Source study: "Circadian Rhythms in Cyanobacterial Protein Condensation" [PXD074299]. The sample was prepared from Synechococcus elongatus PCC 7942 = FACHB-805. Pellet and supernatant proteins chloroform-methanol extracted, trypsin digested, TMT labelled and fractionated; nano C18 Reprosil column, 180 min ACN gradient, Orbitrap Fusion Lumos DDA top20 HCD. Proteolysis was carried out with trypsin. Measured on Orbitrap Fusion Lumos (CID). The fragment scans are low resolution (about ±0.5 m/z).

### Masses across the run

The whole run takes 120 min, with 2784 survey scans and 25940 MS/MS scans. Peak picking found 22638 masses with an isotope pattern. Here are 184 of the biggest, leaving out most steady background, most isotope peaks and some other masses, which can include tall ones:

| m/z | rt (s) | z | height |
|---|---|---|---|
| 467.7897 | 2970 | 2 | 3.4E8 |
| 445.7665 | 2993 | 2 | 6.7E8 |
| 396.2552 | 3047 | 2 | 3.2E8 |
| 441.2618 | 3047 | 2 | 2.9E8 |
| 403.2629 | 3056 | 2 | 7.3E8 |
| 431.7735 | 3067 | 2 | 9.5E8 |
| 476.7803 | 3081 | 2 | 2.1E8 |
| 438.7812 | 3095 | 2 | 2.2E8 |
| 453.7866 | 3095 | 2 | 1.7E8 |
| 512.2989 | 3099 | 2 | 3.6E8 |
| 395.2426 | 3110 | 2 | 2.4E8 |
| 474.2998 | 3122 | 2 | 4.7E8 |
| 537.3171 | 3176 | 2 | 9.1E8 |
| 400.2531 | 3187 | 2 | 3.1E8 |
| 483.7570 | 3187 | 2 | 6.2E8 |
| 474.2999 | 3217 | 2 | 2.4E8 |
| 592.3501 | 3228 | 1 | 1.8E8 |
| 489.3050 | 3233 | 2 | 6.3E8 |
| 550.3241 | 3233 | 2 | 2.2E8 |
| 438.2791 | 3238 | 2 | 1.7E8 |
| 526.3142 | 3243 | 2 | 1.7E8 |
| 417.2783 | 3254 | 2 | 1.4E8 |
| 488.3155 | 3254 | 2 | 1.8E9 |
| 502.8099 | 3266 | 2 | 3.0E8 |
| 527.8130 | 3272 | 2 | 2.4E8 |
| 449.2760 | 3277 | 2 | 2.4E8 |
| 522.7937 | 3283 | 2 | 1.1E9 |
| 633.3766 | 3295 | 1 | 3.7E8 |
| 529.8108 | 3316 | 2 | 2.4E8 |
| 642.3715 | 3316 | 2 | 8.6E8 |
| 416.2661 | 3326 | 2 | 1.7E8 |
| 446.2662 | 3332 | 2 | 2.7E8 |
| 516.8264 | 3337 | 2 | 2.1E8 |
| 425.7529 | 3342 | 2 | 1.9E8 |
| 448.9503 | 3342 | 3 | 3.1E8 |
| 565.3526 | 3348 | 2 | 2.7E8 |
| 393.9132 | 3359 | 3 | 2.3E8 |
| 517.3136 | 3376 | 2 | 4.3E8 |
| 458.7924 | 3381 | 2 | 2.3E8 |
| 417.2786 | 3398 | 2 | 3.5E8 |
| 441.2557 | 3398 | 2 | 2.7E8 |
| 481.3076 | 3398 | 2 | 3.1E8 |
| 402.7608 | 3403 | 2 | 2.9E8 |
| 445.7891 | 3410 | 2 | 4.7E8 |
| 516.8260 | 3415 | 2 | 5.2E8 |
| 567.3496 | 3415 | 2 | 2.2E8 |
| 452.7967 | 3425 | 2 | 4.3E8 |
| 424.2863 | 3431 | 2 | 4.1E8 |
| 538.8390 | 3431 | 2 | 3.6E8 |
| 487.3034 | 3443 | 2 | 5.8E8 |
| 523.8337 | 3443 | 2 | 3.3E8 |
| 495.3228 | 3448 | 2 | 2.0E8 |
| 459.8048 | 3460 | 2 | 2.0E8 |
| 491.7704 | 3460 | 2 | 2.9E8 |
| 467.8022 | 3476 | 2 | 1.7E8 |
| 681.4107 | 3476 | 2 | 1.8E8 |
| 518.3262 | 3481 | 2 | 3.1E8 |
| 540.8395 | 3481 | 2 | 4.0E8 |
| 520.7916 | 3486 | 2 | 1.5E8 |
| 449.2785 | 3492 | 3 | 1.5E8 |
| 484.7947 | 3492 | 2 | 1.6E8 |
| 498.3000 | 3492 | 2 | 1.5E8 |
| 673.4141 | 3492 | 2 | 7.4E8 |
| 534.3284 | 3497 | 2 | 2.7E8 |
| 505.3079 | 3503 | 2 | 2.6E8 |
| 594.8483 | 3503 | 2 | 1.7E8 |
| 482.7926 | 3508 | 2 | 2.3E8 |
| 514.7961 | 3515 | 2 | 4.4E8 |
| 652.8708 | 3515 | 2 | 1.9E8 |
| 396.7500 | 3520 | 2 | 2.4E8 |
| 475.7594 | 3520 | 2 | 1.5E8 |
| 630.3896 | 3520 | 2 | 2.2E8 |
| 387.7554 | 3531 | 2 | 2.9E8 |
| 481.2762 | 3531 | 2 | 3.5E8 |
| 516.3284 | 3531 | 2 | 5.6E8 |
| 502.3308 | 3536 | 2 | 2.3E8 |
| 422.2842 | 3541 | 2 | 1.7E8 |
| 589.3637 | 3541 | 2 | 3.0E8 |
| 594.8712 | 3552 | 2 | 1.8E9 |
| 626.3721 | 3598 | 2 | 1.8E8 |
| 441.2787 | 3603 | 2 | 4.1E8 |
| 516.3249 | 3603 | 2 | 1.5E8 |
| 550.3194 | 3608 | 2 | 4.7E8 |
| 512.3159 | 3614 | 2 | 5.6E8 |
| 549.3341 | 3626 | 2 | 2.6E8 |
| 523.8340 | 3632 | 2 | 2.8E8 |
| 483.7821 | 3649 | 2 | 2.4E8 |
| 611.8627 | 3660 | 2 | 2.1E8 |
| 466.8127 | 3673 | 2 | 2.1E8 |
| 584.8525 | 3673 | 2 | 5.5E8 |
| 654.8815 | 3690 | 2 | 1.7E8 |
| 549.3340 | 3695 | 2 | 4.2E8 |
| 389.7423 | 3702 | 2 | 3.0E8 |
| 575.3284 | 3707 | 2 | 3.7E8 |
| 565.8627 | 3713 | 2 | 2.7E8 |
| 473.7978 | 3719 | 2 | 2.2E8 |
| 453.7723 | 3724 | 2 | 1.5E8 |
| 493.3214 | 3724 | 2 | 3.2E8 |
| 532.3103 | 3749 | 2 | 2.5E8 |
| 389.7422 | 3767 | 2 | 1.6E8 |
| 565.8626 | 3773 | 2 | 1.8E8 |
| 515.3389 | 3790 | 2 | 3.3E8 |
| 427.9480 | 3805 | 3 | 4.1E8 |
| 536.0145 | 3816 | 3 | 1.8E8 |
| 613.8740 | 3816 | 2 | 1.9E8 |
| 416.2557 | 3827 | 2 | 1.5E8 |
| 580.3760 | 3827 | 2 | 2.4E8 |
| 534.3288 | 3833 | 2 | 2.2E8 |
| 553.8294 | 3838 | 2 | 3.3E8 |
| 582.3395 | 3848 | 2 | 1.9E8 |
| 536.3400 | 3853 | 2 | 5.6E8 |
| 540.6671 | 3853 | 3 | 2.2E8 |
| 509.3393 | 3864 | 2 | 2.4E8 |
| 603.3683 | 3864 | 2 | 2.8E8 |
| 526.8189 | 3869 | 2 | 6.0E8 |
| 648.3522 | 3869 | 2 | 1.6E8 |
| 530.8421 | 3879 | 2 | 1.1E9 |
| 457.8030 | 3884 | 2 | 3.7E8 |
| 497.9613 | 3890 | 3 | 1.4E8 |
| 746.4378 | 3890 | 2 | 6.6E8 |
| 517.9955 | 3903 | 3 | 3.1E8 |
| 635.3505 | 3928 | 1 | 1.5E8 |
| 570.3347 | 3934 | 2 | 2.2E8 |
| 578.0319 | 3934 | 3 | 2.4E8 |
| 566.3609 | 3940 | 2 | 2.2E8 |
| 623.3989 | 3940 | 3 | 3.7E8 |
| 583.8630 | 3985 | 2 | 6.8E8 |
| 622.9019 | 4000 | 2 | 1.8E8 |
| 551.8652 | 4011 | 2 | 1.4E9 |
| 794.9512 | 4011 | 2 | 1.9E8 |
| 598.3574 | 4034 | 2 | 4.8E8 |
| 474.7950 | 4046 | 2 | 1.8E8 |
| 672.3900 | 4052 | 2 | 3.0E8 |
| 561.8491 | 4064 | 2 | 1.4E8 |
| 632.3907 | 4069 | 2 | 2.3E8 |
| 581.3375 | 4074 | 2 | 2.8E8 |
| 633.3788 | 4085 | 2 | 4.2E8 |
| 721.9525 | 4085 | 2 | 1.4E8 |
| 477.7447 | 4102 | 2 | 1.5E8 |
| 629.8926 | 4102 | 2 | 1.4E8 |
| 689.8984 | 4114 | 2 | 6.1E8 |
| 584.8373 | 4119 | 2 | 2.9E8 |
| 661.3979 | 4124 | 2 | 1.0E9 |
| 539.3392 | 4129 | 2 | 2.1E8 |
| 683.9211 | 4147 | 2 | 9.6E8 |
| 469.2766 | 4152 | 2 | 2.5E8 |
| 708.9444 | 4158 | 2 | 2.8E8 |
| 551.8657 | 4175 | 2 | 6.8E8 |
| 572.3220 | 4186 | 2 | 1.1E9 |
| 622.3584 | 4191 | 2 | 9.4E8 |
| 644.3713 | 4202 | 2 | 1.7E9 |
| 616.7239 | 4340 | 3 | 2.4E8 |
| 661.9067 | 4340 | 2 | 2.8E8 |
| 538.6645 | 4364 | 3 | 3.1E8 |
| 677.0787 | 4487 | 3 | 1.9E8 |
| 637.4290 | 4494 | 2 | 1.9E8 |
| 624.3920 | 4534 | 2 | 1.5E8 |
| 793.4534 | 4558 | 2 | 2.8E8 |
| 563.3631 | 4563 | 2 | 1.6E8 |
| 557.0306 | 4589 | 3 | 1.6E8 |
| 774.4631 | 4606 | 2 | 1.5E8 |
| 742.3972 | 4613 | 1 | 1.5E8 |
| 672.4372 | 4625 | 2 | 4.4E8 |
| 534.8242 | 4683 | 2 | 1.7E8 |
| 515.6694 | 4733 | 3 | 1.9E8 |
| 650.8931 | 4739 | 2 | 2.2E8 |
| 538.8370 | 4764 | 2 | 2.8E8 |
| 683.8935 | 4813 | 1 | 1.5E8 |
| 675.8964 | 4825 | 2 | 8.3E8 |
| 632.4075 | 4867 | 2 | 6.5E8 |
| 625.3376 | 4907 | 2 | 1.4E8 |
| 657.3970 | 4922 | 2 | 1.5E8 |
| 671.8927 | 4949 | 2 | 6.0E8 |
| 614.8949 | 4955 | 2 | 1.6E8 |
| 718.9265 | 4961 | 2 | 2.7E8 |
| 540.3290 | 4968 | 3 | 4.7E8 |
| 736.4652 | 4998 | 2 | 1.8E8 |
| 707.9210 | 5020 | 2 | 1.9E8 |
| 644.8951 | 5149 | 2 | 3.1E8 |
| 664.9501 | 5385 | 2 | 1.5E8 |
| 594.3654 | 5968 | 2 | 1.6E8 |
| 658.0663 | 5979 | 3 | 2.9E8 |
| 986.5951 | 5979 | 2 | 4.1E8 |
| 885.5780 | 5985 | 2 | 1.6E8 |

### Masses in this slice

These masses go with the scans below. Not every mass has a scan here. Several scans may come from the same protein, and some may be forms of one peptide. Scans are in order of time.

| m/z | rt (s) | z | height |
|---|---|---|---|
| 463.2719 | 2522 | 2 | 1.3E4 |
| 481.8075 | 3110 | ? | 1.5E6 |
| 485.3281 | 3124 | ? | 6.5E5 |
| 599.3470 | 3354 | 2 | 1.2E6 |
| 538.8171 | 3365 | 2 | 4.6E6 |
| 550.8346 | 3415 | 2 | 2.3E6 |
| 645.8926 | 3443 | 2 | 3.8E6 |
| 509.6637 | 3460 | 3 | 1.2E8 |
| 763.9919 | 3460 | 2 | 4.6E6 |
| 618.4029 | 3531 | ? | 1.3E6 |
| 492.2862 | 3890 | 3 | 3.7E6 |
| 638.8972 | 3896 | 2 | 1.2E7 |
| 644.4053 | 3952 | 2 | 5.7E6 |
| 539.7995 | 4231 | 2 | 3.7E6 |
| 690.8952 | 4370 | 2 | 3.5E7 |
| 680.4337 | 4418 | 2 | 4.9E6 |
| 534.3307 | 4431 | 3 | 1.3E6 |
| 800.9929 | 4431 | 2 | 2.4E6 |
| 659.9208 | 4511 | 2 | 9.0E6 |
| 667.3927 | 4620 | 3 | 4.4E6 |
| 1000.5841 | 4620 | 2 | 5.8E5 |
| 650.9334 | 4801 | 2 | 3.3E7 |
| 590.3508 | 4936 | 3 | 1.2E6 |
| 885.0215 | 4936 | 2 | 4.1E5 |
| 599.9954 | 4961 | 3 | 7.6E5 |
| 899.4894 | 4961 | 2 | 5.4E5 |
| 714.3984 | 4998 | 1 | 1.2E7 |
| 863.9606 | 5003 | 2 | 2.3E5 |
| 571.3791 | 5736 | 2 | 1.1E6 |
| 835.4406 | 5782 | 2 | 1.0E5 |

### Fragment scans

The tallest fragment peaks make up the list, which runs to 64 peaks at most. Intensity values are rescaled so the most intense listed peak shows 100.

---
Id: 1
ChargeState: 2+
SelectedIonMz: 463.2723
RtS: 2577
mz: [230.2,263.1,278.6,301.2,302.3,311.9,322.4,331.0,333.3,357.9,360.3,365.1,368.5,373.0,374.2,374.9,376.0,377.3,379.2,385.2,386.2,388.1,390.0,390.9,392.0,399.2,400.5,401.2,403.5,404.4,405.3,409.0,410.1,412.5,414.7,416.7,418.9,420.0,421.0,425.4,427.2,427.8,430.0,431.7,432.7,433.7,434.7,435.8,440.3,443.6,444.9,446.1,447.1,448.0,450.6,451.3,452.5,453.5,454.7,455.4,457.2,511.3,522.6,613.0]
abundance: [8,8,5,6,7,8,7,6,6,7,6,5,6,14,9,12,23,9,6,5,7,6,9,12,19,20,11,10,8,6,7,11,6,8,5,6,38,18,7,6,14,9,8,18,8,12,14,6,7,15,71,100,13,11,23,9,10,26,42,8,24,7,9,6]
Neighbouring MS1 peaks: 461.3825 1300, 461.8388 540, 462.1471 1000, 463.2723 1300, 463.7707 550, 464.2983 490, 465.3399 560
What it could be: not identified

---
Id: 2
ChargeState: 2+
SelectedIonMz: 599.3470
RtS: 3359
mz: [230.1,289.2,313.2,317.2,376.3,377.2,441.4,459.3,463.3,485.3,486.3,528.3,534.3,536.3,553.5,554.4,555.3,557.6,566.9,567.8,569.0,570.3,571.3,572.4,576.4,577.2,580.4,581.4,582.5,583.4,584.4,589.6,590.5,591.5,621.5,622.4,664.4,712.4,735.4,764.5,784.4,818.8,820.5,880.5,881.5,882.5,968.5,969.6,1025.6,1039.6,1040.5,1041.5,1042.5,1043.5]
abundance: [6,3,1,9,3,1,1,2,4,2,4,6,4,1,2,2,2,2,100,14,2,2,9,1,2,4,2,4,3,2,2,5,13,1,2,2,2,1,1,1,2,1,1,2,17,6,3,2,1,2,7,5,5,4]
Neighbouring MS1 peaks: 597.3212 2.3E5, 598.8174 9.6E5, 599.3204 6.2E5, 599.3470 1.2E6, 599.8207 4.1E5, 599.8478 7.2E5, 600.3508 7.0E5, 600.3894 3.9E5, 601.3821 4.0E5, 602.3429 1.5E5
What it could be: {"[+229.1629]-SPYSASK[+229.1629]": "near certain"}
Assignments: 376.3 is y1, 463.3 is y2, 534.3 is y3, 621.5 is y4, 881.5 is y6, 317.2 is b1, 577.2 is b3, 664.4 is b4, 289.2 is a1, 590.5 is precursor-H2O^2, 882.5 is y6 iso1

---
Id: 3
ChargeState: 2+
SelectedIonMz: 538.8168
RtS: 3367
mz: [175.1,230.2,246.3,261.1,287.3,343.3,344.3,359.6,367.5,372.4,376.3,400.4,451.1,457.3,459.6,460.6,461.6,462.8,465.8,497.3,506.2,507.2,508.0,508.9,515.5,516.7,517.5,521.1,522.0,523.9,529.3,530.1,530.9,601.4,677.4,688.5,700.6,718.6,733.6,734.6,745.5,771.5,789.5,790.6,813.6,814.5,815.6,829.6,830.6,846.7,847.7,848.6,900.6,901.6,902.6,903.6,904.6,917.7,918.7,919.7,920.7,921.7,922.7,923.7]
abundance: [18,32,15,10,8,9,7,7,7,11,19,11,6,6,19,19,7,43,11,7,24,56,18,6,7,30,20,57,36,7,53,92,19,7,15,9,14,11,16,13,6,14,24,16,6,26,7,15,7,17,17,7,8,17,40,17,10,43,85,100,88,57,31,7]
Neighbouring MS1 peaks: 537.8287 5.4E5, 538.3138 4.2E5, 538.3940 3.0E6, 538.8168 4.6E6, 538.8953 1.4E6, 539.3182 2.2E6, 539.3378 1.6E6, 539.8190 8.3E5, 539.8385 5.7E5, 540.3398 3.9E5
What it could be: {"[+229.1629]-EVLM[+15.9949]ALR": "very likely"}
Assignments: 175.1 is y1, 506.2 is y4, 789.5 is b5, 902.6 is b6, 601.4 is y5-H2O, 771.5 is b5-H2O, 718.6 is y6 or b4, 530.1 is precursor-H2O^2, 790.6 is b5 iso1, 903.6 is b6 iso1

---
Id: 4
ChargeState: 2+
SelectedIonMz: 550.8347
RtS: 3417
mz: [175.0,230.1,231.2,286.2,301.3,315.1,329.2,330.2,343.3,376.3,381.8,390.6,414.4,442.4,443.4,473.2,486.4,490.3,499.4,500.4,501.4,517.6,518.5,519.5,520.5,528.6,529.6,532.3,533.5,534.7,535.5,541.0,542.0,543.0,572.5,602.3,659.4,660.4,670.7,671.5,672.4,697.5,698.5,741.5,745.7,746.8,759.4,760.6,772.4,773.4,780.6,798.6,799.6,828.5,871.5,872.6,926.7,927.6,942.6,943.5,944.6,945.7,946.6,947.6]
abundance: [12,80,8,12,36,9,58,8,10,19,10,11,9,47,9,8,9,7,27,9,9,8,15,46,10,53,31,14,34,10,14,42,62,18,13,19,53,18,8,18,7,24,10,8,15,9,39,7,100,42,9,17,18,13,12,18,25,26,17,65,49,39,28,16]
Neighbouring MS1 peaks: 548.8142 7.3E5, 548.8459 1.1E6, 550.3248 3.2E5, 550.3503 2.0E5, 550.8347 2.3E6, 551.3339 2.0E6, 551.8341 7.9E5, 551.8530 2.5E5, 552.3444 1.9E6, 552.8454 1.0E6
What it could be: {"[+229.1629]-VIGPTTQR": "near certain"}
Assignments: 175.0 is y1, 602.3 is y5, 659.4 is y6, 772.4 is y7, 329.2 is b1, 442.4 is b2, 499.4 is b3, 697.5 is b5, 798.6 is b6, 926.7 is b7, 286.2 is y2-NH3, 780.6 is b6-H2O, 301.3 is a1, 414.4 is a2, 542.0 is precursor-H2O^2, 443.4 is b2 iso1, 500.4 is b3 iso1, 660.4 is y6 iso1, 698.5 is b5 iso1, 773.4 is y7 iso1

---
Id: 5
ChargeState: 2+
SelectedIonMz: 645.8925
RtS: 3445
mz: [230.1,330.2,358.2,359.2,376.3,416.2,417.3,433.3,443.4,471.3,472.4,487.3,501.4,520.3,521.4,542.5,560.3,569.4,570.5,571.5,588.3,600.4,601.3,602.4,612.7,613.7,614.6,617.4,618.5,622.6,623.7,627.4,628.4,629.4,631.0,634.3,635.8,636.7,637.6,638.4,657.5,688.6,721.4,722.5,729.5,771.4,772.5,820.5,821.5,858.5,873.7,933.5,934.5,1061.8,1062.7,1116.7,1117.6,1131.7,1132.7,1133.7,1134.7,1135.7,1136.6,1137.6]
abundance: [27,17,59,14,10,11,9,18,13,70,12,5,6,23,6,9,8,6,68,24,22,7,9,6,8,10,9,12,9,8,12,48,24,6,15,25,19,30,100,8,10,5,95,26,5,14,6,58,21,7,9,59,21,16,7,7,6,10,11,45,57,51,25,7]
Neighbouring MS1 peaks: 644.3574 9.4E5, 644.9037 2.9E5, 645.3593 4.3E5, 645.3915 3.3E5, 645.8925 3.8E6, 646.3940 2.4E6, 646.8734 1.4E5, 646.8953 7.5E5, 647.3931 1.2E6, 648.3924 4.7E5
What it could be: {"[+229.1629]-QLVSNSGK[+229.1629]": "near certain"}
Assignments: 376.3 is y1, 433.3 is y2, 520.3 is y3, 634.3 is y4, 721.4 is y5, 820.5 is y6, 933.5 is y7, 358.2 is b1, 471.3 is b2, 570.5 is b3, 657.5 is b4, 771.4 is b5, 858.5 is b6, 416.2 is y2-NH3, 330.2 is a1, 443.4 is a2, 542.5 is a3, 636.7 is precursor-H2O^2, 472.4 is b2 iso1, 521.4 is y3 iso1, 571.5 is b3 iso1, 722.5 is y5 iso1, 772.5 is b5 iso1, 821.5 is y6 iso1, 934.5 is y7 iso1

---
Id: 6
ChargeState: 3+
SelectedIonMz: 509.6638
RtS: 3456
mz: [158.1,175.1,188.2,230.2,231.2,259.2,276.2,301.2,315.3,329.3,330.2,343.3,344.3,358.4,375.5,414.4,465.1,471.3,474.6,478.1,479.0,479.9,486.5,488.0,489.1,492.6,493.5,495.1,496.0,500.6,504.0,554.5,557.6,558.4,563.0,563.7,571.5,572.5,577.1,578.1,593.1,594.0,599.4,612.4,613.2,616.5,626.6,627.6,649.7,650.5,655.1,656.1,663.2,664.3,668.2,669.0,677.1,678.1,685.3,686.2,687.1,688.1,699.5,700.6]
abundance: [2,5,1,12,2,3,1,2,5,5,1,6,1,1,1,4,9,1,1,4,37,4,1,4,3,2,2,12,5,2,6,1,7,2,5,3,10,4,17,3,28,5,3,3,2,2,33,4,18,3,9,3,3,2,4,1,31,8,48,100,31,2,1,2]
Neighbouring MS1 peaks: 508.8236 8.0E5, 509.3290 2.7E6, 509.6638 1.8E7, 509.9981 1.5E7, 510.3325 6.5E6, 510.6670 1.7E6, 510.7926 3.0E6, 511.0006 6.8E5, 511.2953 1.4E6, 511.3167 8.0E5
What it could be: {"[+229.1629]-IAGQK[+229.1629]PVVTR": "near certain"}
Assignments: 175.1 is y1, 571.5 is y5, 465.1 is y6^2, 557.6 is y8^2, 593.1 is y9^2, 343.3 is b1, 414.4 is b2, 599.4 is b4, 479.0 is b5^2, 577.1 is b7^2, 626.6 is b8^2, 677.1 is b9^2, 259.2 is y2-NH3, 315.3 is a1, 572.5 is y5 iso1

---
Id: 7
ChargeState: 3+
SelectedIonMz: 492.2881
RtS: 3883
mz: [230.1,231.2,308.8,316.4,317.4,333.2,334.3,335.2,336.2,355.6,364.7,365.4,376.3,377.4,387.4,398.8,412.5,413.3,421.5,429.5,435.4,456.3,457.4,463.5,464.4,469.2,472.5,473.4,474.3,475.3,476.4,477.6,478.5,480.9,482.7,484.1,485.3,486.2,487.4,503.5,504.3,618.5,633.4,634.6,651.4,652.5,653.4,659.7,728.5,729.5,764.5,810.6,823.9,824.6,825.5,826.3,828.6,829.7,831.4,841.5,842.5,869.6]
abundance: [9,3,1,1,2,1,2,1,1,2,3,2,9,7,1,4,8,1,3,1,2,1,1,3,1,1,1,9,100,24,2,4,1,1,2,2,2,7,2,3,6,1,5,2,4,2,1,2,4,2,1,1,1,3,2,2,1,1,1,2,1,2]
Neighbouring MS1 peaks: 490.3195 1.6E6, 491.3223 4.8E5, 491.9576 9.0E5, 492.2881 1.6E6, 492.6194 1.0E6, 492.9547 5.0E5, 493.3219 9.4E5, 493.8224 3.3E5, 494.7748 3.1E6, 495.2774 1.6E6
What it could be: {"[+229.1629]-DSLPSIEQK[+229.1629]": "very likely"}
Assignments: 376.3 is y1, 504.3 is y2, 633.4 is y3, 728.5 is y4-H2O, 824.6 is b6-H2O, 825.5 is b6-H2O iso1

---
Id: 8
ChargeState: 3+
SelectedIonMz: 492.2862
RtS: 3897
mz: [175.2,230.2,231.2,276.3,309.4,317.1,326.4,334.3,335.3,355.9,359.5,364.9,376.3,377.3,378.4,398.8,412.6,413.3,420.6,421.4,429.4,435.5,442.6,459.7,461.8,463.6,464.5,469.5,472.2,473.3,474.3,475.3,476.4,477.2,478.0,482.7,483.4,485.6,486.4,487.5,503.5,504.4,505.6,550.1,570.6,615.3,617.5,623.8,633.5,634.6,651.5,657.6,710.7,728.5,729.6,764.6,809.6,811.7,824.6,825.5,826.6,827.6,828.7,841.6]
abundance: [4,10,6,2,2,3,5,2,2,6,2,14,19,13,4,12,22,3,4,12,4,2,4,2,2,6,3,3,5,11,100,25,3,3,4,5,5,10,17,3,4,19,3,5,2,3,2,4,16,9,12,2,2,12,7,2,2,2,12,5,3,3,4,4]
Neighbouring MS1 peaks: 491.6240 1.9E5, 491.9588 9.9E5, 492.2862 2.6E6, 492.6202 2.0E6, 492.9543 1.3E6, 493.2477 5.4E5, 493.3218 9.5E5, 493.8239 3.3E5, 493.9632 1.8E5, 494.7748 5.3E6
Same precursor as scan 7 and at about the same time. Shared peaks include scan 7's y1, y2 and y3.
What it could be: {"[+229.1629]-DSLPSIEQK[+229.1629]": "very likely"}
Assignments: 376.3 is y1, 504.4 is y2, 633.5 is y3, 728.5 is y4-H2O, 824.6 is b6-H2O, 505.6 is y2 iso1, 634.6 is y3 iso1, 825.5 is b6-H2O iso1

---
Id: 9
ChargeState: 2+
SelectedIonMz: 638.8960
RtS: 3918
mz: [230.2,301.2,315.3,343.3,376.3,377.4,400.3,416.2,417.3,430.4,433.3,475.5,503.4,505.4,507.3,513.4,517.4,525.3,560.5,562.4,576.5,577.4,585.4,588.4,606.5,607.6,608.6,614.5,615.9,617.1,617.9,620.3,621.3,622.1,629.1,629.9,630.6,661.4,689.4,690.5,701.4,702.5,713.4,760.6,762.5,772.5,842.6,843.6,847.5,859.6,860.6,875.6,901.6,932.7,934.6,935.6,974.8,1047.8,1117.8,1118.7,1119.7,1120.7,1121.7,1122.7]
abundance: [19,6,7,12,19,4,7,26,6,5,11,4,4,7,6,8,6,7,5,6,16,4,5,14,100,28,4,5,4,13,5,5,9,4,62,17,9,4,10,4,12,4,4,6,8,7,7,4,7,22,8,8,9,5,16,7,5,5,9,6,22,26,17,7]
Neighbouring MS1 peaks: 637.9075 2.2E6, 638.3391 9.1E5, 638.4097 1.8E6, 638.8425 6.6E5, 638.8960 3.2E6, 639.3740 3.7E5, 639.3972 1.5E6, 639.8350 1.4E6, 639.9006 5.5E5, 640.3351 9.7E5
What it could be: {"[+229.1629]-LSSAIAEK[+229.1629]": "near certain"}
Assignments: 376.3 is y1, 505.4 is y2, 576.5 is y3, 689.4 is y4, 760.6 is y5, 847.5 is y6, 934.6 is y7, 343.3 is b1, 430.4 is b2, 517.4 is b3, 588.4 is b4, 701.4 is b5, 772.5 is b6, 901.6 is b7, 315.3 is a1, 377.4 is y1 iso1, 577.4 is y3 iso1, 690.5 is y4 iso1, 702.5 is b5 iso1, 935.6 is y7 iso1

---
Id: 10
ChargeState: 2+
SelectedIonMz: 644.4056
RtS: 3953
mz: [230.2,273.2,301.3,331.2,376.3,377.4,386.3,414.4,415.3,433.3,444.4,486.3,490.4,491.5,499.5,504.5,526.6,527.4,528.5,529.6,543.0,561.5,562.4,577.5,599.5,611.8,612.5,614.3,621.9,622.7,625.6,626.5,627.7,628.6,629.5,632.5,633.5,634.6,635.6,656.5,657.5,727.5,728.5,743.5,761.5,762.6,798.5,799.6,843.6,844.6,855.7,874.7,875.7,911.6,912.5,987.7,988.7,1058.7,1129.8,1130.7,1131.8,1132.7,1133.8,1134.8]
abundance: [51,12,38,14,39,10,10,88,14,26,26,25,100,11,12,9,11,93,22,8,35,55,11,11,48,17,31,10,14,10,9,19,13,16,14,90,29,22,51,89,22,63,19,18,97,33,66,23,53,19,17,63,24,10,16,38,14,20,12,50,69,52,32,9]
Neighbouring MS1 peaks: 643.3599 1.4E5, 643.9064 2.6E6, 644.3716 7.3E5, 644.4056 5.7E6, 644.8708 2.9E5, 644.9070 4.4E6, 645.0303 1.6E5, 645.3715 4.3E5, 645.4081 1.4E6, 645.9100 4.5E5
What it could be: {"[+229.1629]-ALIEAAGGK[+229.1629]": "near certain"}
Assignments: 376.3 is y1, 433.3 is y2, 490.4 is y3, 561.5 is y4, 632.5 is y5, 761.5 is y6, 874.7 is y7, 987.7 is y8, 301.3 is b1, 414.4 is b2, 527.4 is b3, 656.5 is b4, 727.5 is b5, 798.5 is b6, 855.7 is b7, 912.5 is b8, 743.5 is y6-H2O, 273.2 is a1, 386.3 is a2, 499.5 is a3, 635.6 is precursor-H2O^2, 377.4 is y1 iso1, 491.5 is y3 iso1, 528.5 is b3 iso1, 562.4 is y4 iso1, 633.5 is y5 iso1, 657.5 is b4 iso1, 728.5 is b5 iso1, 762.6 is y6 iso1, 799.6 is b6 iso1, 875.7 is y7 iso1, 988.7 is y8 iso1

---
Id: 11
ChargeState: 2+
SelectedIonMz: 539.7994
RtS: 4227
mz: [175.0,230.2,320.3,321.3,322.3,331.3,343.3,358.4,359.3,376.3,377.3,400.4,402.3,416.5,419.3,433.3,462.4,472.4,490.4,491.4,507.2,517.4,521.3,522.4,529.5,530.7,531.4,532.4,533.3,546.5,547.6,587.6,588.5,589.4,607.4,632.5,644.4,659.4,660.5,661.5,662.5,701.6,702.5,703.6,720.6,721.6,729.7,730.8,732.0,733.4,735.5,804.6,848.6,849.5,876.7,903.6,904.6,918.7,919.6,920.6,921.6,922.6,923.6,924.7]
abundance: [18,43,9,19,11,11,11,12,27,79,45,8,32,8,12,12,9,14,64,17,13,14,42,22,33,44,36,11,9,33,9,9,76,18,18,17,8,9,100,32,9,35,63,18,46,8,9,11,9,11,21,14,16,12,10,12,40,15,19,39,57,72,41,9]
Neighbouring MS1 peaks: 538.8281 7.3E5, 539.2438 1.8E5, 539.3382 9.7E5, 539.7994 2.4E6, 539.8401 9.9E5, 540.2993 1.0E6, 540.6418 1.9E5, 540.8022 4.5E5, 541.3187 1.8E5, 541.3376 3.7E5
What it could be: {"[+229.1629]-ELGMPFR": "near certain"}
Assignments: 322.3 is y2, 419.3 is y3, 607.4 is y5, 720.6 is y6, 359.3 is b1, 472.4 is b2, 529.5 is b3, 660.5 is b4, 904.6 is b6, 331.3 is a1, 632.5 is a4, 530.7 is precursor-H2O^2, 661.5 is b4 iso1, 721.6 is y6 iso1

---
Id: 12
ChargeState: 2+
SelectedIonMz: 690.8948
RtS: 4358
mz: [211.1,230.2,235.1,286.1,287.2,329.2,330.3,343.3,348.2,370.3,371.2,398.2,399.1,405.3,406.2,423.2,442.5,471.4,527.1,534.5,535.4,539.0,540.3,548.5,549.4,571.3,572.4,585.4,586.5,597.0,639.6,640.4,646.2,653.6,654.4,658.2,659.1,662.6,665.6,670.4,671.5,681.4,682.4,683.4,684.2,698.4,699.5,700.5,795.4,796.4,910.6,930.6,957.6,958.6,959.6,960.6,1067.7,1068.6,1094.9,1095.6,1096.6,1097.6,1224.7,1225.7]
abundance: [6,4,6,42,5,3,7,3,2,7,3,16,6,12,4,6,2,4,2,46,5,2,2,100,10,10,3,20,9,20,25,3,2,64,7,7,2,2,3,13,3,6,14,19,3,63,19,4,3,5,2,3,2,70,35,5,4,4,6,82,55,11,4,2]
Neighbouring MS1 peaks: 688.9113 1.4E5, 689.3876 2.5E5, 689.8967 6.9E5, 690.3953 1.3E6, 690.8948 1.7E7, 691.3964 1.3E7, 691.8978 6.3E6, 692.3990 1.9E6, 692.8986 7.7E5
What it could be: {"[+229.1629]-LQNIPYHPLG": "near certain"}
Assignments: 286.1 is y3, 423.2 is y4, 683.4 is y6, 796.4 is y7, 910.6 is y8, 343.3 is b1, 471.4 is b2, 585.4 is b3, 698.4 is b4, 795.4 is b5, 958.6 is b6, 1095.6 is b7, 548.5 is b7^2, 597.0 is b8^2, 653.6 is b9^2, 405.3 is y4-H2O, 681.4 is b4-NH3, 670.4 is a4, 930.6 is a6, 1067.7 is a7, 684.2 is y6 iso1, 699.5 is b4 iso1, 959.6 is b6 iso1, 1096.6 is b7 iso1

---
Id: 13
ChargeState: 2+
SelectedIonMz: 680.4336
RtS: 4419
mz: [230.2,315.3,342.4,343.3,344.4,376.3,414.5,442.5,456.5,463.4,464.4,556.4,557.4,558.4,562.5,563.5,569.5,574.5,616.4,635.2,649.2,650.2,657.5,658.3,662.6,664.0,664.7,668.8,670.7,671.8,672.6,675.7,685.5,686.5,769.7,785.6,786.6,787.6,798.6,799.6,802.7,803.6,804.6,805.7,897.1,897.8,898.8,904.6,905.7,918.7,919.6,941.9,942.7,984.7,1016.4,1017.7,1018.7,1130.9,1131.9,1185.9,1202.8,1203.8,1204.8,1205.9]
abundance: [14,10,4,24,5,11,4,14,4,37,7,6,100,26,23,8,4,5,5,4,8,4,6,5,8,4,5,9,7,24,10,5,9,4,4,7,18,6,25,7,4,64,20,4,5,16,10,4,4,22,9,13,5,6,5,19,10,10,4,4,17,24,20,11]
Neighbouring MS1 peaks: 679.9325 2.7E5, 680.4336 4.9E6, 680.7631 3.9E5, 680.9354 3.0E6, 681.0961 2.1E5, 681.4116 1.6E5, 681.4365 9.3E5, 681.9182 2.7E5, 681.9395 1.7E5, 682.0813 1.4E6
What it could be: {"[+229.1629]-LVDQLVSK[+229.1629]": "near certain"}
Assignments: 376.3 is y1, 463.4 is y2, 562.5 is y3, 803.6 is y5, 918.7 is y6, 1017.7 is y7, 343.3 is b1, 442.5 is b2, 557.4 is b3, 685.5 is b4, 798.6 is b5, 984.7 is b7, 785.6 is y5-H2O, 786.6 is y5-NH3, 315.3 is a1, 414.5 is a2, 671.8 is precursor-H2O^2, 464.4 is y2 iso1, 558.4 is b3 iso1, 563.5 is y3 iso1, 686.5 is b4 iso1, 787.6 is y5-NH3 iso1, 799.6 is b5 iso1, 804.6 is y5 iso1, 919.6 is y6 iso1, 1018.7 is y7 iso1

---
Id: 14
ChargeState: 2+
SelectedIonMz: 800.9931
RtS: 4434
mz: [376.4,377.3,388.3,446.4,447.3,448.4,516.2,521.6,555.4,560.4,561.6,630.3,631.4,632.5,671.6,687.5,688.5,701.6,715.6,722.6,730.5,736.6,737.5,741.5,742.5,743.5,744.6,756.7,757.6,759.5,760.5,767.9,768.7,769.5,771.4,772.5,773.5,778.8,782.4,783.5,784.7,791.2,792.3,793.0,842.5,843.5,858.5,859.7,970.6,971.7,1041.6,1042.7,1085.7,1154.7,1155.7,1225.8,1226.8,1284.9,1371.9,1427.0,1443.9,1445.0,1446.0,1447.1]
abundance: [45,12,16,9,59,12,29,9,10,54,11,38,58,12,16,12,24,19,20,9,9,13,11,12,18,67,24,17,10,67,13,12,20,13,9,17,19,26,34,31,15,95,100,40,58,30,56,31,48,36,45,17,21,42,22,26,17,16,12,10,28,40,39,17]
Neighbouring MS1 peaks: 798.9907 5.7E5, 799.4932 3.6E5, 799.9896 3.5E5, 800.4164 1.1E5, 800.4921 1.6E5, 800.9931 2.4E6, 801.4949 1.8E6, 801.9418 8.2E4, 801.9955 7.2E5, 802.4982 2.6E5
What it could be: {"[+229.1629]-SAQNLVQAIAK[+229.1629]": "near certain"}
Assignments: 376.4 is y1, 447.3 is y2, 560.4 is y3, 631.4 is y4, 759.5 is y5, 858.5 is y6, 971.7 is y7, 1085.7 is y8, 1284.9 is y10, 388.3 is b2, 516.2 is b3, 630.3 is b4, 743.5 is b5, 842.5 is b6, 970.6 is b7, 1041.6 is b8, 1154.7 is b9, 1225.8 is b10, 741.5 is y5-H2O, 742.5 is y5-NH3, 792.3 is precursor-H2O^2, 377.3 is y1 iso1, 448.4 is y2 iso1, 561.6 is y3 iso1, 632.5 is y4 iso1, 744.6 is b5 iso1, 760.5 is y5 iso1, 843.5 is b6 iso1, 859.7 is y6 iso1, 1042.7 is b8 iso1, 1155.7 is b9 iso1, 1226.8 is b10 iso1

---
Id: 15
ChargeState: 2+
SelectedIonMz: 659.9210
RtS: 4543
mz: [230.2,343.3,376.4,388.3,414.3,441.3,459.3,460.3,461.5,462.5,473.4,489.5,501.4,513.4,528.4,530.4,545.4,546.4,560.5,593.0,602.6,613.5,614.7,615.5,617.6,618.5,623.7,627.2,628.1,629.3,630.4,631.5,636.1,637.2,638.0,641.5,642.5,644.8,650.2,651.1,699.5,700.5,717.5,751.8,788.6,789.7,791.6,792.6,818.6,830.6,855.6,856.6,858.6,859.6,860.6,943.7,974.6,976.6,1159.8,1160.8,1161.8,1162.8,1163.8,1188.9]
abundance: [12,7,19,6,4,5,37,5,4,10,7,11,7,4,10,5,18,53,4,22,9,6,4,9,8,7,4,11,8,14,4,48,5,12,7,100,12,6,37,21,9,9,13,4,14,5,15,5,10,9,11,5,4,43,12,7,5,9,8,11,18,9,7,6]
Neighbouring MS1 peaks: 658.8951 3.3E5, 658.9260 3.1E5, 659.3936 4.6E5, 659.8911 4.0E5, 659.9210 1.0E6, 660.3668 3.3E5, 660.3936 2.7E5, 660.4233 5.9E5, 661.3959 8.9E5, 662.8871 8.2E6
What it could be: {"[+229.1629]-SAISELIK[+229.1629]": "very likely"}
Assignments: 376.4 is y1, 489.5 is y2, 602.6 is y3, 818.6 is y5, 388.3 is b2, 501.4 is b3, 717.5 is b5, 830.6 is b6, 943.7 is b7, 699.5 is b5-H2O, 473.4 is a3, 560.5 is a4

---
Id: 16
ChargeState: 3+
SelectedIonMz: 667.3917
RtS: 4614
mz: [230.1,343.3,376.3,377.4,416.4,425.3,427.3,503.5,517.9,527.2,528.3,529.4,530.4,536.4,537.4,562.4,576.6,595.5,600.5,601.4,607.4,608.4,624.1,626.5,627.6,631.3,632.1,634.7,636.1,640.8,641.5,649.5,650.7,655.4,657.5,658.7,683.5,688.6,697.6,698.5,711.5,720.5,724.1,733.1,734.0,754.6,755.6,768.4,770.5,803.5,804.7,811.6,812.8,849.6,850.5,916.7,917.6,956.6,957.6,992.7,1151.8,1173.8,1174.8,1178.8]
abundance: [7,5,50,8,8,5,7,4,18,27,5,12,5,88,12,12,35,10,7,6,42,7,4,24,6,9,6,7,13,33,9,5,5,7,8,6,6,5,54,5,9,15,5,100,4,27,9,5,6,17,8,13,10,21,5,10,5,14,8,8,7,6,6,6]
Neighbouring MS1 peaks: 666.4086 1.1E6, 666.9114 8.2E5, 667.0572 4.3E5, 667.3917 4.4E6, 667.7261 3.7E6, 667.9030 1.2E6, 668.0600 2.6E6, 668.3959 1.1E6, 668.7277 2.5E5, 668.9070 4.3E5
What it could be: {"[+229.1629]-IAIVGAGPSGVELAC[+57.0215]K[+229.1629]": "near certain"}
Assignments: 376.3 is y1, 536.4 is y2, 607.4 is y3, 720.5 is y4, 849.6 is y5, 425.3 is y5^2, 503.5 is y7^2, 595.5 is y9^2, 624.1 is y10^2, 343.3 is b1, 626.5 is b4, 683.5 is b5, 754.6 is b6, 811.6 is b7, 527.2 is b10^2, 1151.8 is b11, 576.6 is b11^2, 640.8 is b12^2, 697.6 is b13^2, 733.1 is b14^2, 517.9 is b10-H2O^2, 724.1 is b14-H2O^2, 377.4 is y1 iso1, 537.4 is y2 iso1, 627.6 is b4 iso1, 755.6 is b6 iso1, 850.5 is y5 iso1

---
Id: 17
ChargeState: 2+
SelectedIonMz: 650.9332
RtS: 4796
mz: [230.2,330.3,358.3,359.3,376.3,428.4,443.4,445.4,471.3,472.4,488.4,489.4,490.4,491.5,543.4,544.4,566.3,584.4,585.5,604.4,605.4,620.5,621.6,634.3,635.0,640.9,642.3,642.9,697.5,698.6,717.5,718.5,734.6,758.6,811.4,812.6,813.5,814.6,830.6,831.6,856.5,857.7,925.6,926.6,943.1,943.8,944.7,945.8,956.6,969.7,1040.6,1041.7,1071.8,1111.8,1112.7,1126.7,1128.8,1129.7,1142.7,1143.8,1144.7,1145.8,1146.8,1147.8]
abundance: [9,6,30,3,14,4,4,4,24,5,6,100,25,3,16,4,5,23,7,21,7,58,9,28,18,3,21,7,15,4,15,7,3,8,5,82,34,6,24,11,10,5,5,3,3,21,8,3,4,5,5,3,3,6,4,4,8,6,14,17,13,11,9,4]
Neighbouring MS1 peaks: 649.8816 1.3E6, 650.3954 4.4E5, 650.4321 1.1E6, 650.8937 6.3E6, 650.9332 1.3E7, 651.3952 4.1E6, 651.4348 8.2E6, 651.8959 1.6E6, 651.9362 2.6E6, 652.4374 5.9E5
What it could be: {"[+229.1629]-QILLDLK[+229.1629]": "near certain"}
Assignments: 376.3 is y1, 489.4 is y2, 604.4 is y3, 717.5 is y4, 830.6 is y5, 943.8 is y6, 358.3 is b1, 471.3 is b2, 584.4 is b3, 697.5 is b4, 812.6 is b5, 330.3 is a1, 443.4 is a2, 642.3 is precursor-H2O^2, 490.4 is y2 iso1, 585.5 is b3 iso1, 605.4 is y3 iso1, 698.6 is b4 iso1, 718.5 is y4 iso1, 813.5 is b5 iso1, 831.6 is y5 iso1, 944.7 is y6 iso1

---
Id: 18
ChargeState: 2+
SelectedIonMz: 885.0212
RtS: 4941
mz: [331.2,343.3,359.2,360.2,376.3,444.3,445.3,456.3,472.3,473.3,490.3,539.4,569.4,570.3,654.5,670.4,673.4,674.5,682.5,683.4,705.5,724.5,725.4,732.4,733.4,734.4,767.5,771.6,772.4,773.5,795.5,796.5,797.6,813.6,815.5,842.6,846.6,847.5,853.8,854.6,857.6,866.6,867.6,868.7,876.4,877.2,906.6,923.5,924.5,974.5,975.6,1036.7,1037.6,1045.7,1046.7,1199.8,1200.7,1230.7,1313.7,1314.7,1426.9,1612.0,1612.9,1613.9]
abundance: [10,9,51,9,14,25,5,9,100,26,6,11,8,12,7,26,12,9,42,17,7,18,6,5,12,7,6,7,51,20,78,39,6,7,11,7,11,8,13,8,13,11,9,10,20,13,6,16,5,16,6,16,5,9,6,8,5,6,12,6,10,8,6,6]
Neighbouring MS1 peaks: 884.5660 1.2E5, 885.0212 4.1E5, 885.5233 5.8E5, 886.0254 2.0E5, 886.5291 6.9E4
What it could be: {"[+229.1629]-LLNYLQAGQYK[+229.1629]": "near certain"}
Assignments: 376.3 is y1, 539.4 is y2, 724.5 is y4, 795.5 is y5, 923.5 is y6, 1036.7 is y7, 1199.8 is y8, 1313.7 is y9, 1426.9 is y10, 343.3 is b1, 456.3 is b2, 570.3 is b3, 733.4 is b4, 846.6 is b5, 974.5 is b6, 1045.7 is b7, 1230.7 is b9, 359.2 is y1-NH3, 906.6 is y6-NH3, 705.5 is a4, 360.2 is y1-NH3 iso1, 725.4 is y4 iso1, 734.4 is b4 iso1, 796.5 is y5 iso1, 924.5 is y6 iso1, 975.6 is b6 iso1, 1037.6 is y7 iso1, 1046.7 is b7 iso1, 1200.7 is y8 iso1, 1314.7 is y9 iso1

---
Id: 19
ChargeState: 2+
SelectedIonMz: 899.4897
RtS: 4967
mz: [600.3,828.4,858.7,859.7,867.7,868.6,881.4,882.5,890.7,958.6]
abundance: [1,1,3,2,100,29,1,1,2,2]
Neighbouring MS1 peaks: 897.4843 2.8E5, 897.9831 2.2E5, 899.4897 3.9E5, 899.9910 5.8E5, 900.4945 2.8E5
What it could be: {"[+229.1629]-SM[+15.9949]YNVTSAVIQALR": "toss-up"}
Assignments: no assignments

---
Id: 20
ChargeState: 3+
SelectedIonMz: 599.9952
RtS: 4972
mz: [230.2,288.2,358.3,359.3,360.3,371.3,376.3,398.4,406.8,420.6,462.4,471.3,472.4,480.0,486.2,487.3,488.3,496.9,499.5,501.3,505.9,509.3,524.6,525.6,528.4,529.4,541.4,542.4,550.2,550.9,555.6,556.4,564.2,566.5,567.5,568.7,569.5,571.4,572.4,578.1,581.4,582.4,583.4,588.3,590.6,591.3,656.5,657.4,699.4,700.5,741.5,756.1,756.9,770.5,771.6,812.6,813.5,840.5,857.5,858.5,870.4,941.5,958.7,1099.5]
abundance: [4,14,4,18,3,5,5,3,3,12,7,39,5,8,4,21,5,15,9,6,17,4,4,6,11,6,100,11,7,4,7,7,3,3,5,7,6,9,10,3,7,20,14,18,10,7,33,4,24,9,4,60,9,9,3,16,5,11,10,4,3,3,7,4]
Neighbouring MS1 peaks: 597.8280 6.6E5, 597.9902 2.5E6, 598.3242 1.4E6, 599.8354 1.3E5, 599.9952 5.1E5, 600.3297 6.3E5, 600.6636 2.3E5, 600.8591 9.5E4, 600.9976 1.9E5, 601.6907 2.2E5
What it could be: {"[+229.1629]-SM[+15.9949]YNVTSAVIQALR": "near certain"}
Assignments: 288.2 is y2, 359.3 is y3, 487.3 is y4, 699.4 is y6, 770.5 is y7, 857.5 is y8, 958.7 is y9, 480.0 is y9^2, 1099.5 is b8, 550.2 is b8^2, 656.5 is b10^2, 756.1 is b12^2, 812.6 is b13^2, 582.4 is y5-H2O, 505.9 is b7-H2O^2, 541.4 is b8-H2O^2, 840.5 is b5 or y8-NH3, 360.3 is y3 iso1, 488.3 is y4 iso1, 700.5 is y6 iso1, 771.6 is y7 iso1, 858.5 is y8 iso1

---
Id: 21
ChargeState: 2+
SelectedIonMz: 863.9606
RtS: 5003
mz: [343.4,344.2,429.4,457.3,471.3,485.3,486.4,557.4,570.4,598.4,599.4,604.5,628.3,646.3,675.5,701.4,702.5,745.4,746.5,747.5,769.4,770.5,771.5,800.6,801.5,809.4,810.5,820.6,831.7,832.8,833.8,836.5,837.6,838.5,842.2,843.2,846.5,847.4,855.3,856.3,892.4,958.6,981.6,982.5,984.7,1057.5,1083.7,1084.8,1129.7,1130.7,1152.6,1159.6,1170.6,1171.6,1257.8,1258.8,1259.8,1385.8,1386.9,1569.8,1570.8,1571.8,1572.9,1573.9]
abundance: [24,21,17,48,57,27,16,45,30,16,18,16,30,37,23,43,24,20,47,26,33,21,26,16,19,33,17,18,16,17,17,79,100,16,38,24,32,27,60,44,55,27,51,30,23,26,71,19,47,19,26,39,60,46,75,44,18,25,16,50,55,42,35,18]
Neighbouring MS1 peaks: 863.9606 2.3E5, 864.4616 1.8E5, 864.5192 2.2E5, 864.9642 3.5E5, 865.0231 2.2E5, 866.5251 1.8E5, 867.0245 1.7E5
What it could be: {"[+229.1629]-GSC[+57.0215]FQFTLPLATR": "very likely"}
Assignments: 557.4 is y5, 771.5 is y7, 809.4 is b5, 1057.5 is b7, 1170.6 is b8, 1152.6 is b8-H2O, 855.3 is precursor-H2O^2, 810.5 is b5 iso1, 1171.6 is b8 iso1

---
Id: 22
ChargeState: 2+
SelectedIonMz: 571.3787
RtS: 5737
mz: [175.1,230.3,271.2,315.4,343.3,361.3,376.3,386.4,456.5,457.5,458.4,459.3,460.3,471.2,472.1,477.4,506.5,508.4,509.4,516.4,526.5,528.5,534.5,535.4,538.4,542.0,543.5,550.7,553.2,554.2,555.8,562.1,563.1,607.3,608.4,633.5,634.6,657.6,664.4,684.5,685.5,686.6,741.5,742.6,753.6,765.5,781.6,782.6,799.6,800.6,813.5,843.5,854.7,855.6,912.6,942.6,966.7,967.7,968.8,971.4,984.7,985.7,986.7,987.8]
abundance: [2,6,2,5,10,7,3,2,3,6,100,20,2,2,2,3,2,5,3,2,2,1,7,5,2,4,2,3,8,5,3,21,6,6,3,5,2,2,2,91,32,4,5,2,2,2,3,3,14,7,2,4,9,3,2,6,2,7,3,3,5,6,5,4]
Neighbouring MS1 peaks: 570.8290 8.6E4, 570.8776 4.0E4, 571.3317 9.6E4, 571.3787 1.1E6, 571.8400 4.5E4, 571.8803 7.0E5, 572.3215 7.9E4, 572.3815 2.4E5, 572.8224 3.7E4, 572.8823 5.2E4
What it could be: none found

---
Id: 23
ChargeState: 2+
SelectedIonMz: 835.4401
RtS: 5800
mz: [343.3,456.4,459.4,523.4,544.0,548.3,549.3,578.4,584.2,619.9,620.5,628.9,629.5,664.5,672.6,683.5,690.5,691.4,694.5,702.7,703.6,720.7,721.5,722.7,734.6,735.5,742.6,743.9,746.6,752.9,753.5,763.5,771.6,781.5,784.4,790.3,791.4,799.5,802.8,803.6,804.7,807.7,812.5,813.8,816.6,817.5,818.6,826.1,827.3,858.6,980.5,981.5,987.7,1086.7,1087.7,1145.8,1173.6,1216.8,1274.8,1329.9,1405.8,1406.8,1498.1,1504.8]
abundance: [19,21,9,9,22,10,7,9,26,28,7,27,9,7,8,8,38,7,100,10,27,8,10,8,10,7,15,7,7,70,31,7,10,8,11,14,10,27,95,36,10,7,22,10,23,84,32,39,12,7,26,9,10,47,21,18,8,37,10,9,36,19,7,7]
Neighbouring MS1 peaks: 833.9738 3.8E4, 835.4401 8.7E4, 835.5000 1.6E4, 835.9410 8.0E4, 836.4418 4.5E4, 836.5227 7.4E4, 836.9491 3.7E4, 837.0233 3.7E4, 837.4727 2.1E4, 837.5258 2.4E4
What it could be: {"[+229.1629]-FLSLPAEVSTMVM[+15.9949]": "near certain"}
Assignments: 584.2 is y5, 683.5 is y6, 812.5 is y7, 980.5 is y9, 690.5 is b4, 858.6 is b6, 987.7 is b7, 1086.7 is b8, 1173.6 is b9, 1274.8 is b10, 1405.8 is b11, 1504.8 is b12, 672.6 is b4-H2O, 826.1 is precursor-H2O^2, 691.4 is b4 iso1, 981.5 is y9 iso1, 1087.7 is b8 iso1, 1406.8 is b11 iso1

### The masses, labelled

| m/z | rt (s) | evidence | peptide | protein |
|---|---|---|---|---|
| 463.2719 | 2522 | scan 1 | unknown | - |
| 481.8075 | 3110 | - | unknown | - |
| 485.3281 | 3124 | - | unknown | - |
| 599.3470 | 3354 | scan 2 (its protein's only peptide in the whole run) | [+229.1629]-SPYSASK[+229.1629] | dTDP-glucose 4,6-dehydratase (Q31LD9) (rests on one peptide) |
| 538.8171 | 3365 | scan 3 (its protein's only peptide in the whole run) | [+229.1629]-EVLM[+15.9949]ALR | cofH (rests on one peptide) |
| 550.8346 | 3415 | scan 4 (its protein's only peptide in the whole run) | [+229.1629]-VIGPTTQR | AB hydrolase-1 domain-containing protein (Q31M88) (rests on one peptide) |
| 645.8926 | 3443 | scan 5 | [+229.1629]-QLVSNSGK[+229.1629] | NADPH-dependent FMN reductase-like domain-containing protein (Q31NG4) |
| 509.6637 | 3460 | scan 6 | [+229.1629]-IAGQK[+229.1629]PVVTR | rplE |
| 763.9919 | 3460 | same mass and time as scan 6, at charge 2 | [+229.1629]-IAGQK[+229.1629]PVVTR | rplE |
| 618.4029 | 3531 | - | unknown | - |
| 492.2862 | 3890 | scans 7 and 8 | [+229.1629]-DSLPSIEQK[+229.1629] | histidine kinase (Q31KV7) |
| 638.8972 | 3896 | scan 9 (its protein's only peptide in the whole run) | [+229.1629]-LSSAIAEK[+229.1629] | thrS (rests on one peptide) |
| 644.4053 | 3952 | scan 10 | [+229.1629]-ALIEAAGGK[+229.1629] | ligA |
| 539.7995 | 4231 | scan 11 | [+229.1629]-ELGMPFR | rplE |
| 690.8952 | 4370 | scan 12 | [+229.1629]-LQNIPYHPLG | NADPH-dependent FMN reductase-like domain-containing protein (Q31NG4) |
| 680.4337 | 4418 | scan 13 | [+229.1629]-LVDQLVSK[+229.1629] | ligA |
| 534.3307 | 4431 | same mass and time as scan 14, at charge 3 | [+229.1629]-SAQNLVQAIAK[+229.1629] | ligA |
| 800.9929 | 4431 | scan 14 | [+229.1629]-SAQNLVQAIAK[+229.1629] | ligA |
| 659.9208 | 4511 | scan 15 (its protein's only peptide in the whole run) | [+229.1629]-SAISELIK[+229.1629] | ANL58 (Q8KUT3) (rests on one peptide) |
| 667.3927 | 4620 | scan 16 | [+229.1629]-IAIVGAGPSGVELAC[+57.0215]K[+229.1629] | DhnA (Q935X8) |
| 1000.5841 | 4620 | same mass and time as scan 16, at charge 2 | [+229.1629]-IAIVGAGPSGVELAC[+57.0215]K[+229.1629] | DhnA (Q935X8) |
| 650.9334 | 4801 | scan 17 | [+229.1629]-QILLDLK[+229.1629] | DhnA (Q935X8) |
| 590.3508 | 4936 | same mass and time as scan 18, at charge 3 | [+229.1629]-LLNYLQAGQYK[+229.1629] | histidine kinase (Q31KV7) |
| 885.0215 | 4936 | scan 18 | [+229.1629]-LLNYLQAGQYK[+229.1629] | histidine kinase (Q31KV7) |
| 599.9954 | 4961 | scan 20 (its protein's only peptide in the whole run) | [+229.1629]-SM[+15.9949]YNVTSAVIQALR | chpY (rests on one peptide) |
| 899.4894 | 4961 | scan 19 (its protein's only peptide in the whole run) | [+229.1629]-SM[+15.9949]YNVTSAVIQALR (uncertain) | chpY, if the peptide is right (rests on one peptide) |
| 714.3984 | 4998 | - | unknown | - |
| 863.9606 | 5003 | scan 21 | [+229.1629]-GSC[+57.0215]FQFTLPLATR | histidine kinase (Q31KV7) |
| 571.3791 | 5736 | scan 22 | unknown | - |
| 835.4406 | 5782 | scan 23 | [+229.1629]-FLSLPAEVSTMVM[+15.9949] | glyS |

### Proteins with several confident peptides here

- Scans 5 and 12: 2 peptides of NADPH-dependent FMN reductase-like domain-containing protein (Synpcc7942_1375, Q31NG4). These scans cover residues 143-150 and 164-173 of its 173 residues.
- Scans 6 and 11: 2 peptides of Large ribosomal subunit protein uL5 (rplE, Q31L19). These scans cover residues 59-68 and 171-177 of its 179 residues.
- Scans 7, 8, 18 and 21: 3 peptides of histidine kinase (Synpcc7942_2282, Q31KV7). These scans cover residues 203-213, 495-503 and 616-628 of its 637 residues.
- Scans 10, 13 and 14: 3 peptides of DNA ligase (ligA, Q31RL0). These scans cover residues 466-473, 500-510 and 624-632 of its 679 residues.
- Scans 16 and 17: 2 peptides of DhnA (SEB0018, Q935X8). These scans cover residues 157-172 and 212-218 of its 398 residues.